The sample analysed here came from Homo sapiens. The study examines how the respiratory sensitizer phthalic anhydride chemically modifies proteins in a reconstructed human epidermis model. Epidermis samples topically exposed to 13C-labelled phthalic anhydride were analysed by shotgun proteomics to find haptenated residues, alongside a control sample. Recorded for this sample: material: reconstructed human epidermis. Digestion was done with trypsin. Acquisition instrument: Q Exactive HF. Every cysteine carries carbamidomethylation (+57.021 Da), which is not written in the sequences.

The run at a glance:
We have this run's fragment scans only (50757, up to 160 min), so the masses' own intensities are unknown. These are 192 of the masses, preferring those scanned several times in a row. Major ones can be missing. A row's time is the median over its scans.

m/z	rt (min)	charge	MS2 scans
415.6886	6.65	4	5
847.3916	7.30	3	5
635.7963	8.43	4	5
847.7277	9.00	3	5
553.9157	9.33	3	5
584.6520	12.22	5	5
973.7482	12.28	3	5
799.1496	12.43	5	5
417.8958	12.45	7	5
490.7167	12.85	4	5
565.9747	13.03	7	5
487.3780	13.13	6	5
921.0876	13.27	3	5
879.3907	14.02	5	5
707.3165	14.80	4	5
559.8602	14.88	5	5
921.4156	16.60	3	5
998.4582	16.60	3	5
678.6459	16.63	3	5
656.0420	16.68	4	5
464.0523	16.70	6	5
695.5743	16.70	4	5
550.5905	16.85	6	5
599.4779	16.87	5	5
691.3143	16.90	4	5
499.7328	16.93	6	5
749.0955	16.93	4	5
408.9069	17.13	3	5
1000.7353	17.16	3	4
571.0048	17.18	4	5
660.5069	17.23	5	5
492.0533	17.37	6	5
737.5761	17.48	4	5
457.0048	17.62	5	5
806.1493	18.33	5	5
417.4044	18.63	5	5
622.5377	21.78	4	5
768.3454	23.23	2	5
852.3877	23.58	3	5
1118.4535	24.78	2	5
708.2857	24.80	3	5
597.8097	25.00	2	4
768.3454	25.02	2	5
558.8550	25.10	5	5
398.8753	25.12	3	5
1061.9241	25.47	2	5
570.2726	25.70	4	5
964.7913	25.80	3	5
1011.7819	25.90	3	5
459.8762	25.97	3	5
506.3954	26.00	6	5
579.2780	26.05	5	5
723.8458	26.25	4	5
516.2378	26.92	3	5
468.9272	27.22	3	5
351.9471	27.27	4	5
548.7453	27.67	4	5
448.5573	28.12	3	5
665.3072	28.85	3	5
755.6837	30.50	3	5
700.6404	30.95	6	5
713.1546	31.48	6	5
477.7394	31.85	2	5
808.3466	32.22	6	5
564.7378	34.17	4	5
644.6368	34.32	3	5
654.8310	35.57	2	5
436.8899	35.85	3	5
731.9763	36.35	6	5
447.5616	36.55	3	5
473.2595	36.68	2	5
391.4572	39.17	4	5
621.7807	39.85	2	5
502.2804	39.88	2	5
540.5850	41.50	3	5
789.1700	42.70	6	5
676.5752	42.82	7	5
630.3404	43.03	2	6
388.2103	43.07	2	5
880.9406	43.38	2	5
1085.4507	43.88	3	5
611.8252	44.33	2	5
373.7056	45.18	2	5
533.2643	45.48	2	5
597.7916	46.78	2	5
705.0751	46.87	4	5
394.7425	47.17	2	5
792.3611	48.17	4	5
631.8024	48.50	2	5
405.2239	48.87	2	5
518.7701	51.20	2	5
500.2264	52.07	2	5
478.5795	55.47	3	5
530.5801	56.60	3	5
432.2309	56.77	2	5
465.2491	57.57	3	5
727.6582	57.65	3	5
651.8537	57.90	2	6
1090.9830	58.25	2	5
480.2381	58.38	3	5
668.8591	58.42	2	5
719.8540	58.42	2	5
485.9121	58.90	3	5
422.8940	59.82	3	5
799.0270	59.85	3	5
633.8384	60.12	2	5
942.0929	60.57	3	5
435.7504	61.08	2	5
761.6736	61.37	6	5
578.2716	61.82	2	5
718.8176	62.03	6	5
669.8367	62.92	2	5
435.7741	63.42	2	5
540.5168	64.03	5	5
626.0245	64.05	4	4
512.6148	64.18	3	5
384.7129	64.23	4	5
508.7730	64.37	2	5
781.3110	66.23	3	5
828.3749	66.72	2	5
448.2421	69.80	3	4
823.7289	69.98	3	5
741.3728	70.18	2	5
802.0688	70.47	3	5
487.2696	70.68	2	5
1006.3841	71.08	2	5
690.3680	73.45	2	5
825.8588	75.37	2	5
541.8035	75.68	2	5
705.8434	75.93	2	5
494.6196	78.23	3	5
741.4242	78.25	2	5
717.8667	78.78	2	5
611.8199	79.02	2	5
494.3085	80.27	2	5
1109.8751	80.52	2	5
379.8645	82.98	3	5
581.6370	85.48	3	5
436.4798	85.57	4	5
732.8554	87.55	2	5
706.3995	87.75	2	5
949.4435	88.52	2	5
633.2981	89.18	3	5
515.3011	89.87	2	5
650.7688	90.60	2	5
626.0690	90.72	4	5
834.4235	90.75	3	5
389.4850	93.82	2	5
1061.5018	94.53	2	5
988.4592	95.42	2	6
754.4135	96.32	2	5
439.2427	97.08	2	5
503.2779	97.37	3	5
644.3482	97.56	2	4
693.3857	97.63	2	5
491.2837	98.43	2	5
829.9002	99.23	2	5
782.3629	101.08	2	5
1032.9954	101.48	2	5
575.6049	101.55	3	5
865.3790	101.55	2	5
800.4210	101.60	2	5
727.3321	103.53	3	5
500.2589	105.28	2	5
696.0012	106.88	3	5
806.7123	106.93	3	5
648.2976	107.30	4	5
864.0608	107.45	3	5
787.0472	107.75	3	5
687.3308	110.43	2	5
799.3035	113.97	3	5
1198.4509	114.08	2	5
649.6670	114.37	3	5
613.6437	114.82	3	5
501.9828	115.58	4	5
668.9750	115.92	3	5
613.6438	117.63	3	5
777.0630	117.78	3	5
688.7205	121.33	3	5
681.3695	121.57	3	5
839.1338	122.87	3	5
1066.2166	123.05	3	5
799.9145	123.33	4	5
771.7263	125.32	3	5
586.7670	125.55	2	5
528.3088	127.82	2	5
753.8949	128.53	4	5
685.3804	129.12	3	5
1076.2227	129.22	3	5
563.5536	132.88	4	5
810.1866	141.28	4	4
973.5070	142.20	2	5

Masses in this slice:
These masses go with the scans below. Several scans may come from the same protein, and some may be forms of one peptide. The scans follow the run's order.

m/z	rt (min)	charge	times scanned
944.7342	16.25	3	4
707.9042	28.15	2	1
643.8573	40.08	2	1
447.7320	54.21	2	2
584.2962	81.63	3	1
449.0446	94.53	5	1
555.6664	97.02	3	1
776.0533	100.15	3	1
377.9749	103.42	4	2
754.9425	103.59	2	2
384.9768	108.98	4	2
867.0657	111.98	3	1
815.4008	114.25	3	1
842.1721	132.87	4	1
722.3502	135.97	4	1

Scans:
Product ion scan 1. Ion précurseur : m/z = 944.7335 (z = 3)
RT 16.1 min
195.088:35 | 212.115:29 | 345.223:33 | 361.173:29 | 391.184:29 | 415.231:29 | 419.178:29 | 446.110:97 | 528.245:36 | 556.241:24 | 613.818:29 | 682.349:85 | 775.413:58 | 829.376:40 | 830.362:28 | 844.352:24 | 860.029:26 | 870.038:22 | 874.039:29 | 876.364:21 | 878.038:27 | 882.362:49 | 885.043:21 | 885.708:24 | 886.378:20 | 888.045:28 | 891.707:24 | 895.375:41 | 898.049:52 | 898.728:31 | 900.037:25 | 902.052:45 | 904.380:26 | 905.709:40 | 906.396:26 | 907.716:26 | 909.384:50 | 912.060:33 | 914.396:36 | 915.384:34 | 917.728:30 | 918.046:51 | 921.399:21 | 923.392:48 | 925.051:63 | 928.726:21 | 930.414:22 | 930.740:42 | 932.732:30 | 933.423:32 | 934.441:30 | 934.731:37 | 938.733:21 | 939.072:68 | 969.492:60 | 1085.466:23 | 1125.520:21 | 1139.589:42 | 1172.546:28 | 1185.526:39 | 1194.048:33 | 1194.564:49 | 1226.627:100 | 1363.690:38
Top hit: none found

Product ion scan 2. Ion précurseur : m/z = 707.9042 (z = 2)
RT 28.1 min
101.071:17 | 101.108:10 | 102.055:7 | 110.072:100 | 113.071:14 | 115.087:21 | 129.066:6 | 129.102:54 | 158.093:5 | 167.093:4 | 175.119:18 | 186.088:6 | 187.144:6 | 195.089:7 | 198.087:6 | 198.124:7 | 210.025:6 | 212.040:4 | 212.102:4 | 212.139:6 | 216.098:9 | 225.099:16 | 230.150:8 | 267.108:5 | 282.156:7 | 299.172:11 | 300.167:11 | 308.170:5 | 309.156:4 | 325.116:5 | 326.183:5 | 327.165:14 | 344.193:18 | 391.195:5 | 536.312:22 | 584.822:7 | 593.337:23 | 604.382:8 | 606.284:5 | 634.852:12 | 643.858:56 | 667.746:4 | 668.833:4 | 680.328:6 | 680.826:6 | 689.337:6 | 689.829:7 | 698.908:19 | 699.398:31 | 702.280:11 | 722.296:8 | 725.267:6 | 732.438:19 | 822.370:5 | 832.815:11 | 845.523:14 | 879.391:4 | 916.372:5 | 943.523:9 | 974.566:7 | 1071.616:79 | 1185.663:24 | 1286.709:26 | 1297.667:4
Top hit: KTNPEIQSTLRK
Reliability: firm, 99%
Protein: Caspase-14 (CASP14, P31944)
Assignments:
101.071,Imm-Q
101.108,a1
102.055,Imm-E
129.102,y1-H2O
198.087,internal TN-H2O
212.102,internal NP
212.139,b2-H2O
216.098,internal TN
230.150,b2
326.183,b3-H2O
327.165,b3-NH3
344.193,b3
536.312,y9++
584.822,y10-NH3++
593.337,y10++
604.382,y5
634.852,b11++
643.858,y11++
699.398,prec-NH3++
732.438,y6
845.523,y7
974.566,y8
1071.616,y9
1185.663,y10
1286.709,y11

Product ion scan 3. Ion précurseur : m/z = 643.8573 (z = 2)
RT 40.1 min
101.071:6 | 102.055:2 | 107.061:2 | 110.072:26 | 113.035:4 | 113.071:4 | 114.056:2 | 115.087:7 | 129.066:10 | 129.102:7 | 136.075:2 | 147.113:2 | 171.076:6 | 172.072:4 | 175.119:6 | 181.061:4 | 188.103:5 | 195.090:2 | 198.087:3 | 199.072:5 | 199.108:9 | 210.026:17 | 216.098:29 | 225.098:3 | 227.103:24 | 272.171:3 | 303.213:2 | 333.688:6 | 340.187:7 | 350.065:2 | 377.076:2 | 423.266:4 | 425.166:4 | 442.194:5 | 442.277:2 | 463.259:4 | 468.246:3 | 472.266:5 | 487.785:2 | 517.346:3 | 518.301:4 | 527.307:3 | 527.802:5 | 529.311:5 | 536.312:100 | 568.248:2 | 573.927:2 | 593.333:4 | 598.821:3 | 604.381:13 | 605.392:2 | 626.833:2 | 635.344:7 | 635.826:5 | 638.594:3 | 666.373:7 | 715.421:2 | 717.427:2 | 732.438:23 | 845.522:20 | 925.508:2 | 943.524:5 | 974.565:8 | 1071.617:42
Compared with scan 2, this peptide measures about 128.09 Da lighter. Shared peaks include scan 2's y5, y6, y7, y8, y9, y9++ and y10++. Moved by the same mass: that scan's b3 to 216.098 (b2 here).
Top hit: TNPEIQSTLRK
Reliability: firm, 99%
Protein: Caspase-14 (CASP14, P31944)
Assignments:
101.071,Imm-Q
102.055,Imm-E
129.102,y1-H2O
147.113,y1
188.103,a2
198.087,b2-H2O
199.072,b2-NH3
199.108,internal PE-CO
216.098,b2
227.103,internal PE
303.213,y2
340.187,internal PEI
423.266,y7++
425.166,b4-NH3
442.194,b4
468.246,internal PEIQ
487.785,y8++
517.346,y4
527.307,y9-H2O++
527.802,y9-NH3++
536.312,y9++
593.333,y10++
604.381,y5
635.344,prec-NH3++
732.438,y6
845.522,y7
974.565,y8
1071.617,y9

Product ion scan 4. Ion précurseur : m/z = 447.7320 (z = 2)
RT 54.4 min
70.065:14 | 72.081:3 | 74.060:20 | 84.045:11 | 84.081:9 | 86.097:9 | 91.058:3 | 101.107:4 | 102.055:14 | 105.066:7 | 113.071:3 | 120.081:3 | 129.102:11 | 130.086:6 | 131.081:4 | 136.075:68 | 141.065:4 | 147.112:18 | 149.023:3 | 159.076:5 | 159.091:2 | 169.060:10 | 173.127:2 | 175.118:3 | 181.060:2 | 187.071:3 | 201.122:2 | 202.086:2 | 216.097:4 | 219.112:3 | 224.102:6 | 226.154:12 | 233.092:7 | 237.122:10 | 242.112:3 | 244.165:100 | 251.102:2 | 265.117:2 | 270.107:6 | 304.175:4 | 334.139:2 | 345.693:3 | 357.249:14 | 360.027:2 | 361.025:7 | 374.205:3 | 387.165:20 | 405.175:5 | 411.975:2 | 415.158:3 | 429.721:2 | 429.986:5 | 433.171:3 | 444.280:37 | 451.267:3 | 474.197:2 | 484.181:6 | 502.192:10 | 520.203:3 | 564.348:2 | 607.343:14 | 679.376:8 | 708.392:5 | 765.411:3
Top hit: EGTYSLPK
Reliability: firm, 99%
Protein: Ganglioside GM2 activator (GM2A, P17900)
Assignments:
70.065,Imm-P
74.060,Imm-T
84.045,Imm-E-H2O
84.081,Imm-K-NH3
86.097,Imm-L/I
101.107,Imm-K
102.055,a1
129.102,y1-H2O
130.086,y1-NH3
136.075,Imm-Y
147.112,y1
159.076,a2
169.060,b2-H2O
173.127,internal SL-CO
187.071,b2
201.122,internal SL
226.154,y2-H2O
233.092,internal YS-H2O
237.122,internal TY-CO
244.165,y2
251.102,internal YS
265.117,internal TY
270.107,b3-H2O
304.175,y5++
345.693,y6-H2O++
357.249,y3
374.205,y7-H2O++
433.171,b4-H2O
444.280,y4
520.203,b5-H2O
607.343,y5
708.392,y6
765.411,y7

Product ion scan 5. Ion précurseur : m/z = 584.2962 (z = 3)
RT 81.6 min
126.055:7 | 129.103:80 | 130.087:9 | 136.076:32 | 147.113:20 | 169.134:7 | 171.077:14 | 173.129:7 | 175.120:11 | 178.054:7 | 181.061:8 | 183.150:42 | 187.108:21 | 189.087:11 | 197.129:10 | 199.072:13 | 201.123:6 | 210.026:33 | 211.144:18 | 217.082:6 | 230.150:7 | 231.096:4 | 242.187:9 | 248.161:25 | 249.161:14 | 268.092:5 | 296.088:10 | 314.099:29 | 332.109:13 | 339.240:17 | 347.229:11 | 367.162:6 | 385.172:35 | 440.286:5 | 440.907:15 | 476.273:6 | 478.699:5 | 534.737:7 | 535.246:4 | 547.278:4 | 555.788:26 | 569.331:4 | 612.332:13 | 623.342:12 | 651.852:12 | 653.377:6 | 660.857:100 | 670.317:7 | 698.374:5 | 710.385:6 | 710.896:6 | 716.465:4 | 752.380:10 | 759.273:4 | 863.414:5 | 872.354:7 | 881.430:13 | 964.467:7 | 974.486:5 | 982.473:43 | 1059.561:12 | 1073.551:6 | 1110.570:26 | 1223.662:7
Top hit: ESDVPLKTEEFEVTK
Reliability: firm, 99%
Protein: Myeloid-derived growth factor (MYDGF, Q969H8)
Assignments:
129.103,y1-H2O
130.087,y1-NH3
147.113,y1
169.134,internal VP-CO
173.129,internal VT-CO
183.150,internal PL-CO
189.087,a2
197.129,internal VP
199.072,b2-H2O
201.123,internal VT
211.144,internal PL
217.082,b2
230.150,y2-H2O
231.096,internal TE
242.187,internal LK
248.161,y2
314.099,b3-H2O
332.109,b3
339.240,internal PLK
347.229,y3
440.286,internal PLKT
476.273,y4
547.278,y9-NH3++
555.788,y9++
569.331,internal PLKTE
612.332,y10++
623.342,y5
651.852,y11-H2O++
660.857,y11++
698.374,internal PLKTEE
710.385,y12++
752.380,y6
863.414,y7-H2O
881.430,y7
964.467,y8-H2O
982.473,y8
1110.570,y9
1223.662,y10

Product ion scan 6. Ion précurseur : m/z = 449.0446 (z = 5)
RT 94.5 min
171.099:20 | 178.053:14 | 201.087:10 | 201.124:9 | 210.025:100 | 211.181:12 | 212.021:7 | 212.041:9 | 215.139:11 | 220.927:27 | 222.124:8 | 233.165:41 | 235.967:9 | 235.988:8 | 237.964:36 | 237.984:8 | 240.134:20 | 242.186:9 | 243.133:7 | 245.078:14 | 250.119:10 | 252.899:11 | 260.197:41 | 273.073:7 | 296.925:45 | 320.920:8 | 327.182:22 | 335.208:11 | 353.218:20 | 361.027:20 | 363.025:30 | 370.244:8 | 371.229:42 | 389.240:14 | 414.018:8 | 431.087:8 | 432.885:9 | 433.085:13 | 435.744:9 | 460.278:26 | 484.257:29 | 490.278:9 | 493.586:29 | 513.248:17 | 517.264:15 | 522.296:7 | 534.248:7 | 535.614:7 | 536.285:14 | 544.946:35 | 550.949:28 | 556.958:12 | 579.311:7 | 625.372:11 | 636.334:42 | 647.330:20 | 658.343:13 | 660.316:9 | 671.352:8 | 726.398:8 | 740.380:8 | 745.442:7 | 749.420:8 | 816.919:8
Top hit: EKLCFLDKVEPHATIAEIK
Reliability: good, 90%
Protein: Very-long-chain enoyl-CoA reductase (TECR, Q9NZ01)
Assignments:
222.124,y4-NH3++
240.134,b2-H2O
242.186,y2-H2O
260.197,y2
353.218,b3-H2O
371.229,b3
389.240,y3
460.278,y4
490.278,y9++
513.248,b4-H2O
556.958,b14+++
660.316,b5-H2O
671.352,b11-H2O++
740.380,b12-NH3++
745.442,y7

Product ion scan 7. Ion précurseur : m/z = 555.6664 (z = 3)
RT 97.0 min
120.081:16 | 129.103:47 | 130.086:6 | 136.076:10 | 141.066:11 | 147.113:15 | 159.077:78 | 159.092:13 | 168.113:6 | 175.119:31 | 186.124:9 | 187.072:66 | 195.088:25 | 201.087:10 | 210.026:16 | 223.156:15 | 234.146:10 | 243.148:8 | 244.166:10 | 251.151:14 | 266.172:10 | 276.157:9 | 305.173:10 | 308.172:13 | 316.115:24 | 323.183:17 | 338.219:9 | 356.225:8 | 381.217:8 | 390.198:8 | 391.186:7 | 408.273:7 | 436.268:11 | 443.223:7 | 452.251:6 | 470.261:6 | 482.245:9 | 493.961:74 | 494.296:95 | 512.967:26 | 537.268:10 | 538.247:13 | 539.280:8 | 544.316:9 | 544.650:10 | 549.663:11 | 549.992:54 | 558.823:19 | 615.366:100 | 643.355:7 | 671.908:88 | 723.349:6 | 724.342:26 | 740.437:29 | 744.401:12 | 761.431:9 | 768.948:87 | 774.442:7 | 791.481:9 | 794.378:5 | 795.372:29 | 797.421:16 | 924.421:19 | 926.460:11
Top hit: KGHILELLTEVTRR
Reliability: firm, 99%
Protein: Caspase-14 (CASP14, P31944)
Assignments:
168.113,b2-H2O
175.119,y1
186.124,b2
195.088,internal GH
223.156,internal HI-CO
251.151,internal HI
266.172,y4++
305.173,b3-H2O
308.172,internal GHI
323.183,b3
381.217,y6++
408.273,a4
436.268,b4
493.961,y12+++
494.296,y12+++ isotope
512.967,y13+++
549.663,prec-H2O+++
549.992,prec-NH3+++
558.823,y9++
615.366,y10++
643.355,y5-NH3
671.908,y11++
740.437,y12++
744.401,y6-NH3
761.431,y6
768.948,y13++
791.481,b7

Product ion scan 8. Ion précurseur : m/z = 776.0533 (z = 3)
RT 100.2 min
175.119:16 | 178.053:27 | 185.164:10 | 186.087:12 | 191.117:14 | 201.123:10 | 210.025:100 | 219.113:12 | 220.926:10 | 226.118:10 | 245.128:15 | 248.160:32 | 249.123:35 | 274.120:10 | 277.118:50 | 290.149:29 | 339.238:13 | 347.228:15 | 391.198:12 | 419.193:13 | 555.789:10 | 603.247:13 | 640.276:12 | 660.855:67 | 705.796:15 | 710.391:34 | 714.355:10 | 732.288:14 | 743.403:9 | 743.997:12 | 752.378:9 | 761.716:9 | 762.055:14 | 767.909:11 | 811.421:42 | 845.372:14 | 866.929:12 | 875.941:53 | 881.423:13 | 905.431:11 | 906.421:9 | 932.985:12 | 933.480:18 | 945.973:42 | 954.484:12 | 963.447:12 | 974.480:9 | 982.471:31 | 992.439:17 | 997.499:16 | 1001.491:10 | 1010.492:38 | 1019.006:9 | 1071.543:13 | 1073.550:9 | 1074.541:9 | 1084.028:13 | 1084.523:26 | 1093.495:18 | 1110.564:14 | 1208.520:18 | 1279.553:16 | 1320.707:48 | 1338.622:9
Against scan 5, this peptide measures about 575.27 Da heavier. The peaks in common include that scan's y3, y6, y7, y8, y9, y9++, y11++ and y12++.
Top hit: AAFER[Deamidated]ESDVPLKTEEFEVTK
Reliability: good, 90%
Protein: Myeloid-derived growth factor (MYDGF, Q969H8)
Assignments:
191.117,internal AF-CO
201.123,internal VT
219.113,internal AF
248.160,y2
249.123,internal FE-CO
277.118,internal FE
290.149,b3
339.238,internal PLK
347.228,y3
391.198,a4
419.193,b4
555.789,y9++
660.855,y11++
710.391,y12++
714.355,b13-H2O++
752.378,y6
767.909,y13++
811.421,y14++
866.929,y15-H2O++
875.941,y15++
881.423,y7
945.973,y16-NH3++
954.484,y16++
982.471,y8
1010.492,y17-NH3++
1019.006,y17++
1084.028,y18-NH3++
1084.523,y18-NH3++ isotope
1110.564,y9
1320.707,y11

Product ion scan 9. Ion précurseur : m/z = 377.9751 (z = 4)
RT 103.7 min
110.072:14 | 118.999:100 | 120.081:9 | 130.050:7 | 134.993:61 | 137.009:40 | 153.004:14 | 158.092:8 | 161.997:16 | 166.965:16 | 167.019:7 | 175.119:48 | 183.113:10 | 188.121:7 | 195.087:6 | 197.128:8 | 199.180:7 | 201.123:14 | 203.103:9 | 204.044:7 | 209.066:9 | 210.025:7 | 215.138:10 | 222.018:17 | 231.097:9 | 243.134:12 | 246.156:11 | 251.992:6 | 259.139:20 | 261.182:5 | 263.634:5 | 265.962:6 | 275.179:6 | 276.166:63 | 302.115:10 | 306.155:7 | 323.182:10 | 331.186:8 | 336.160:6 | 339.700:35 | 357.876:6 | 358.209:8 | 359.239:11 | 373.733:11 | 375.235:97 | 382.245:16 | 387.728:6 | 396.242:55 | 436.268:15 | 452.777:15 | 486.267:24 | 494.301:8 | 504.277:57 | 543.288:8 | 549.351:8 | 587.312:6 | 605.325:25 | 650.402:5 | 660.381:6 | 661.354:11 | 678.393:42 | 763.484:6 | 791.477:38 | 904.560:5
Compared with scan 7, the neutral mass is about 156.11 Da lighter. Shared peaks include that scan's b3, b4, b7 and y1. Moved by the same mass, divided by the ion's charge: scan 7's y4++ to 188.121 (y3++ here), y6 to 605.325 (y5 here).
Top hit: KGHILELLTEVTR
Reliability: firm, 99%
Protein: Caspase-14 (CASP14, P31944)
Assignments:
110.072,Imm-H
158.092,y1-NH3
175.119,y1
183.113,internal VT-H2O
188.121,y3++
195.087,internal GH
197.128,internal LT-H2O
201.123,internal VT
203.103,internal TE-CO
215.138,internal LT
231.097,internal TE
243.134,internal LE
259.139,y2-NH3
275.179,b5++
276.166,y2
306.155,b3-NH3
323.182,b3
331.186,b6-NH3++
339.700,b6++
358.209,y3-NH3
375.235,y3
387.728,b7-NH3++
396.242,b7++
436.268,b4
486.267,y4-H2O
494.301,b9-H2O++
504.277,y4
549.351,b5
587.312,y5-H2O
605.325,y5
650.402,a6
660.381,b6-H2O
678.393,b6
763.484,a7
791.477,b7
904.560,b8

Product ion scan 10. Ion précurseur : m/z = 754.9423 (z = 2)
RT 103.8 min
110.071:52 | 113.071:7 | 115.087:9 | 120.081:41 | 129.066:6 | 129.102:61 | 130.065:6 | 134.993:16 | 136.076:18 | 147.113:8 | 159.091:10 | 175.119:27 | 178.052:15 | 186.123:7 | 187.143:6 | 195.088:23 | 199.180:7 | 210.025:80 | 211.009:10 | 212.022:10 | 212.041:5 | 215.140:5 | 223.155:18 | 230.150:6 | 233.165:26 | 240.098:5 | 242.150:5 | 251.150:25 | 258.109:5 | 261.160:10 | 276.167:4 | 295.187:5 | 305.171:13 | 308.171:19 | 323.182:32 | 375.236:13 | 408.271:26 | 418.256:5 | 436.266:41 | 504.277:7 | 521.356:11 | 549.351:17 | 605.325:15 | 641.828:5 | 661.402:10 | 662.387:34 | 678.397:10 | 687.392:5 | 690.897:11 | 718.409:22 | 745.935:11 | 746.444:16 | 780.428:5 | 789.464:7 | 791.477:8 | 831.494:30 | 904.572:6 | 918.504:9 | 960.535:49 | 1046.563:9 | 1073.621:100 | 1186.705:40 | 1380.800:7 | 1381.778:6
The same neutral mass as scan 9, at another charge and at about the same time. Shared peaks include that scan's b6, b7, b8, y1, y2, y3, y4 and y5.
Top hit: KGHILELLTEVTR
Reliability: firm, 99%
Protein: Caspase-14 (CASP14, P31944)
Assignments:
110.071,Imm-H
175.119,y1
186.123,b2
187.143,internal LT-CO
195.088,internal GH
215.140,internal LT
223.155,internal HI-CO
251.150,internal HI
276.167,y2
295.187,a3
305.171,b3-H2O
308.171,internal GHI
323.182,b3
375.236,y3
408.271,a4
418.256,b4-H2O
436.266,b4
504.277,y4
521.356,a5
549.351,b5
605.325,y5
662.387,y11++
678.397,b6
690.897,y12++
718.409,y6
745.935,prec-H2O++
746.444,prec-H2O++ isotope
791.477,b7
831.494,y7
904.572,b8
960.535,y8
1073.621,y9
1186.705,y10
1380.800,y12

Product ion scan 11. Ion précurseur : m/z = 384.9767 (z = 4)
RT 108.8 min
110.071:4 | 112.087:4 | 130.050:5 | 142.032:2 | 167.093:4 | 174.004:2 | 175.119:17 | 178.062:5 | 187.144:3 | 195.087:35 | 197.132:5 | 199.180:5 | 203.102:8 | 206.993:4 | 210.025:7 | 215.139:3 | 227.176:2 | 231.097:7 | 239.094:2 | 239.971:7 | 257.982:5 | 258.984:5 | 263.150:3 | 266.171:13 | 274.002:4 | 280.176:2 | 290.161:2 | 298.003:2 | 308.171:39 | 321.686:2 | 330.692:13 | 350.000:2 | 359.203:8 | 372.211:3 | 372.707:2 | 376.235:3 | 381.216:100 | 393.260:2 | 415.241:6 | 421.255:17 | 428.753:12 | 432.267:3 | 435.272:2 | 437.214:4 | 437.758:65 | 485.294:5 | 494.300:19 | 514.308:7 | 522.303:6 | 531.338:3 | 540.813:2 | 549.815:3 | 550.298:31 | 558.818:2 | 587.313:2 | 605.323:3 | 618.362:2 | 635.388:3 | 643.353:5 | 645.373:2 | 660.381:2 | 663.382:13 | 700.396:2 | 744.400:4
Relative to scan 7, this peptide measures about 128.10 Da lighter. Recurring here: that scan's y1, y4++, y6++ and y9++. Moved by the same mass: that scan's b3 to 195.087 (b2 here), b4 to 308.171 (b3 here), b7 to 663.382 (b6 here).
Top hit: GHILELLTEVTRR
Reliability: firm, 99%
Protein: Caspase-14 (CASP14, P31944)
Assignments:
110.071,Imm-H
112.087,Imm-R-NH3
167.093,a2
175.119,y1
187.144,internal LT-CO
195.087,b2
199.180,internal IL-CO
203.102,internal TE-CO
215.139,internal LT
227.176,internal IL
231.097,internal TE
266.171,y4++
280.176,a3
290.161,b3-H2O
308.171,b3
321.686,y5-H2O++
330.692,y5++
372.211,y6-H2O++
372.707,y6-NH3++
381.216,y6++
393.260,a4
415.241,y3-NH3
421.255,b4
428.753,y7-H2O++
432.267,y3
437.758,y7++
485.294,y8-H2O++
494.300,y8++
514.308,y4-NH3
522.303,a5
531.338,y4
549.815,y9-H2O++
550.298,b5
558.818,y9++
635.388,a6
643.353,y5-NH3
645.373,b6-H2O
660.381,y5
663.382,b6
744.400,y6-NH3

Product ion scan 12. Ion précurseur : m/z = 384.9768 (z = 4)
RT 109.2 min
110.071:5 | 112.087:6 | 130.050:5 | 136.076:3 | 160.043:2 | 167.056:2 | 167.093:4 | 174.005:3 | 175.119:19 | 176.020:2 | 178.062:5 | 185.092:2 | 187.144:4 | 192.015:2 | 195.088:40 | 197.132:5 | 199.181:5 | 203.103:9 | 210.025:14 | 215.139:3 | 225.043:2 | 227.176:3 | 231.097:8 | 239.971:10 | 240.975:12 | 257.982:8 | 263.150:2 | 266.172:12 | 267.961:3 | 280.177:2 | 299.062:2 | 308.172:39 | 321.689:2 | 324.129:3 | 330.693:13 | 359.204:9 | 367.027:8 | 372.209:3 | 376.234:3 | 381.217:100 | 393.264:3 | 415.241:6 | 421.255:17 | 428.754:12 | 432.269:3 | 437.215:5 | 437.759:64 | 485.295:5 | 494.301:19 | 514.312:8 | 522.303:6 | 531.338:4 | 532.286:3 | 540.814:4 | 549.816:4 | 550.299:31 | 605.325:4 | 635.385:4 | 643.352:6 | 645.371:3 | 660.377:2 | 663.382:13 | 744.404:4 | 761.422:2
The same precursor as scan 11 and at about the same time. Recurring here: scan 11's y3, y4, y4++, y5, y5++, y6++, y7++ and y8++.
Top hit: GHILELLTEVTRR
Reliability: firm, 99%
Protein: Caspase-14 (CASP14, P31944)
Assignments:
110.071,Imm-H
112.087,Imm-R-NH3
167.093,a2
175.119,y1
187.144,internal LT-CO
195.088,b2
199.181,internal IL-CO
203.103,internal TE-CO
215.139,internal LT
227.176,internal IL
231.097,internal TE
266.172,y4++
280.177,a3
308.172,b3
321.689,y5-H2O++
330.693,y5++
372.209,y6-H2O++
381.217,y6++
393.264,a4
415.241,y3-NH3
421.255,b4
428.754,y7-H2O++
432.269,y3
437.759,y7++
485.295,y8-H2O++
494.301,y8++
514.312,y4-NH3
522.303,a5
531.338,y4
532.286,b5-H2O
549.816,y9-H2O++
550.299,b5
635.385,a6
643.352,y5-NH3
645.371,b6-H2O
660.377,y5
663.382,b6
744.404,y6-NH3
761.422,y6

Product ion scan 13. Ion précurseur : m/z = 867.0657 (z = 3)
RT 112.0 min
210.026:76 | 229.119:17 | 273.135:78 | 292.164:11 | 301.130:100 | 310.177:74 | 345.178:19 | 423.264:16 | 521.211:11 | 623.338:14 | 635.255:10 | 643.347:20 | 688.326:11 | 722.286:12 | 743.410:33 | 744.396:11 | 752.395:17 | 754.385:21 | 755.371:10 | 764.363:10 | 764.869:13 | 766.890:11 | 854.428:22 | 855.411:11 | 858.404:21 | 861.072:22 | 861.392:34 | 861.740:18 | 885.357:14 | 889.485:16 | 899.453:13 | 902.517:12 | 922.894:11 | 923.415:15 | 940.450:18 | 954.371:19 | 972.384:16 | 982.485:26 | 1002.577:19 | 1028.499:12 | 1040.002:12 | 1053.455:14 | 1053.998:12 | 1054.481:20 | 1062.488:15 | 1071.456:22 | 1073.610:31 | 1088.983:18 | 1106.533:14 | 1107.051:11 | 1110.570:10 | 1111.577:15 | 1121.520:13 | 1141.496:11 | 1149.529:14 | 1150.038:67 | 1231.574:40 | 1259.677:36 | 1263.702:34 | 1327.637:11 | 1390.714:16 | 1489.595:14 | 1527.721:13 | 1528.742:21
Top hit: HYGYNSYSVSN[Deamidated]SEKDIMAEIYK
Reliability: tentative, 50%
Protein: Cathepsin B (CTSB, P07858), if the peptide is right
Assignments:
229.119,internal DI
273.135,a2
292.164,y2-H2O
301.130,b2
310.177,y2
345.178,internal SEK
423.264,y3
521.211,b4
623.338,y5
635.255,b5
722.286,b6
754.385,y6
764.869,y13++
861.072,prec-H2O+++
861.392,prec-NH3+++
885.357,b7
923.415,b16++
954.371,b8-H2O
972.384,b8
982.485,y8
1040.002,y18++
1053.455,b9-H2O
1071.456,b9
1110.570,y9
1121.520,y19++
1141.496,y20-NH3++
1150.038,y20++
1231.574,y21++
1489.595,b13
1528.742,y13

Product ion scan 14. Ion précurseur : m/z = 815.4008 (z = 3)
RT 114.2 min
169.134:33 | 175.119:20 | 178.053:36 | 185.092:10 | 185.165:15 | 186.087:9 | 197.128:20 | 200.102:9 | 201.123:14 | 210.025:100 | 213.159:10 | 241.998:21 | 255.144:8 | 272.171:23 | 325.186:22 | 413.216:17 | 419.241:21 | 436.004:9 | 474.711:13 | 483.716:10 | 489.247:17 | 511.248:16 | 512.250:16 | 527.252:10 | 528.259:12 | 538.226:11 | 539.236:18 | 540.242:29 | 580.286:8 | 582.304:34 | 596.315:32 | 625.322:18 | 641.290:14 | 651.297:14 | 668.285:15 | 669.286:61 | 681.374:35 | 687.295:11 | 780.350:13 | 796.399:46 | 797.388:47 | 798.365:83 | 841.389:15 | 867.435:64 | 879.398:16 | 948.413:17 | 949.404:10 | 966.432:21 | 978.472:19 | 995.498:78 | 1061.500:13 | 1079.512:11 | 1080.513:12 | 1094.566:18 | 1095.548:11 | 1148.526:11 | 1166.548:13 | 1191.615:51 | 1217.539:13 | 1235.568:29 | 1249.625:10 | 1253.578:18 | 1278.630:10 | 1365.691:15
Top hit: LDDGHLNNSLSSPVQADVYFPR
Reliability: firm, 99%
Protein: Galectin-related protein (LGALSL, Q3ZCW2)
Assignments:
169.134,internal PV-CO
175.119,y1
185.092,internal SP
197.128,internal PV
200.102,internal QA
201.123,a2
255.144,y2-NH3
272.171,y2
325.186,internal PVQ
419.241,y3
474.711,b9-H2O++
483.716,b9++
489.247,y8-H2O++
511.248,internal PVQAD
538.226,b5
582.304,y4
596.315,y10++
681.374,y5
796.399,y6
867.435,y7
879.398,b8
948.413,b9-H2O
949.404,b9-NH3
966.432,b9
978.472,y8-NH3
995.498,y8
1061.500,b10-H2O
1079.512,b10
1080.513,b10 isotope
1094.566,y9
1148.526,b11-H2O
1166.548,b11
1191.615,y10
1235.568,b12-H2O
1253.578,b12
1365.691,y12

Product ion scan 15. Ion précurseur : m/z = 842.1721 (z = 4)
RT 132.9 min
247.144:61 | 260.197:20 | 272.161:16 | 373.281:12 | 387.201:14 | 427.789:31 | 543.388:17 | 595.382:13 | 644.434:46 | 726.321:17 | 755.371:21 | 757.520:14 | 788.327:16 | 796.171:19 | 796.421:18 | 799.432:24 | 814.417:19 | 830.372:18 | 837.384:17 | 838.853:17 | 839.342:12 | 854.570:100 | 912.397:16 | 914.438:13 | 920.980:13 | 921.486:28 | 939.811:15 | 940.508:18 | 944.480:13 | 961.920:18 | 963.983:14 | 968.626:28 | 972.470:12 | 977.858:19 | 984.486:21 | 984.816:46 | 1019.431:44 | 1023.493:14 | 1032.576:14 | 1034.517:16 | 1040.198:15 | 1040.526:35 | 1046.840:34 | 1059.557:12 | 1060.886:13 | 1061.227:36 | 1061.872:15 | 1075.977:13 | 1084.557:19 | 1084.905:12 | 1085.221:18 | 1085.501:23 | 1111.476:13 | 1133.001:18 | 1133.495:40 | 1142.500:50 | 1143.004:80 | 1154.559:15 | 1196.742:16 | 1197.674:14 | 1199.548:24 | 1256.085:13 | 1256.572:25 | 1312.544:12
Top hit: FVSAIEGMHPN[Deamidated]QEDHETFVDINPLTGIILK
Reliability: tentative, 55%
Close rivals: FVSAIEGMHPNQ[Deamidated]EDHETFVDINPLTGIILK - speculative, 10%
The doubt is over which residue is modified.
Protein: Lysosome membrane protein 2 (SCARB2, Q14108), if the peptide is right
Assignments (first sequence):
247.144,b2
260.197,y2
272.161,internal SAI
373.281,y3
387.201,b4-H2O
427.789,y8++
543.388,y5
595.382,internal PLTGII
644.434,y6
757.520,y7
838.853,b15-NH3++
854.570,y8
968.626,y9
972.470,b9
1040.526,y28+++
1085.501,b19++
1143.004,b20++
1196.742,y11
1199.548,b21++
1256.572,b22++

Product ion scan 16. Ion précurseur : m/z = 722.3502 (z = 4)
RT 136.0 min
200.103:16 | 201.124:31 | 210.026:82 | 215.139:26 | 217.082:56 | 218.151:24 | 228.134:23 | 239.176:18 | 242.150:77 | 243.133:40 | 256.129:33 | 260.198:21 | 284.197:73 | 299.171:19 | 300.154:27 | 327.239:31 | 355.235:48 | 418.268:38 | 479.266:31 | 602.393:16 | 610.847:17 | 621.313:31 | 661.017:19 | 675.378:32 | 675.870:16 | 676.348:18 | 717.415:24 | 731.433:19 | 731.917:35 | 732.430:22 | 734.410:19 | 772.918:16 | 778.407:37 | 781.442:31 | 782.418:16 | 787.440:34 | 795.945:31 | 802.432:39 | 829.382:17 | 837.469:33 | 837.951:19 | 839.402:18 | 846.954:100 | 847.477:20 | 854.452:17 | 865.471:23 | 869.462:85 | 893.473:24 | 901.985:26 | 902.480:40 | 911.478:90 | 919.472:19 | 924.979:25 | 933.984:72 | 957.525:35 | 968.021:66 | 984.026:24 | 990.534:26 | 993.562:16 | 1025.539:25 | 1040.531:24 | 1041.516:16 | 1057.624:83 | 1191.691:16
Top hit: no peptide assigned

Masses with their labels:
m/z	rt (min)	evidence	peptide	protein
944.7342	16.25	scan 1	no label	-
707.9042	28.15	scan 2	KTNPEIQSTLRK	CASP14
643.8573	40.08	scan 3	TNPEIQSTLRK	CASP14
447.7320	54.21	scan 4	EGTYSLPK	GM2A
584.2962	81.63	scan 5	ESDVPLKTEEFEVTK	MYDGF
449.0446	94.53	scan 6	EKLCFLDKVEPHATIAEIK	TECR
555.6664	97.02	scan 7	KGHILELLTEVTRR	CASP14
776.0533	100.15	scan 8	AAFER[Deamidated]ESDVPLKTEEFEVTK	MYDGF
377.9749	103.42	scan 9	KGHILELLTEVTR	CASP14
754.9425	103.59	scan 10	KGHILELLTEVTR	CASP14
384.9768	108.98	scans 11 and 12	GHILELLTEVTRR	CASP14
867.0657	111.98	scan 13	HYGYNSYSVSN[Deamidated]SEKDIMAEIYK (uncertain)	CTSB, if the peptide is right
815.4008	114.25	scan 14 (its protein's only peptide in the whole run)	LDDGHLNNSLSSPVQADVYFPR	LGALSL (rests on one peptide)
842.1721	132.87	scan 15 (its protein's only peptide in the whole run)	FVSAIEGMHPN[Deamidated]QEDHETFVDINPLTGIILK (uncertain)	SCARB2, if the peptide is right (rests on one peptide)
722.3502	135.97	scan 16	no label	-

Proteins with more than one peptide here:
- Scans 2, 3, 7, 9, 10, 11 and 12: 5 peptides of Caspase-14 (CASP14, P31944). These scans cover residues 199-212 and 226-237 of its 242 residues.
- Scans 5 and 8: 2 peptides of Myeloid-derived growth factor (MYDGF, Q969H8). These scans cover residues 126-145 of its 173 residues.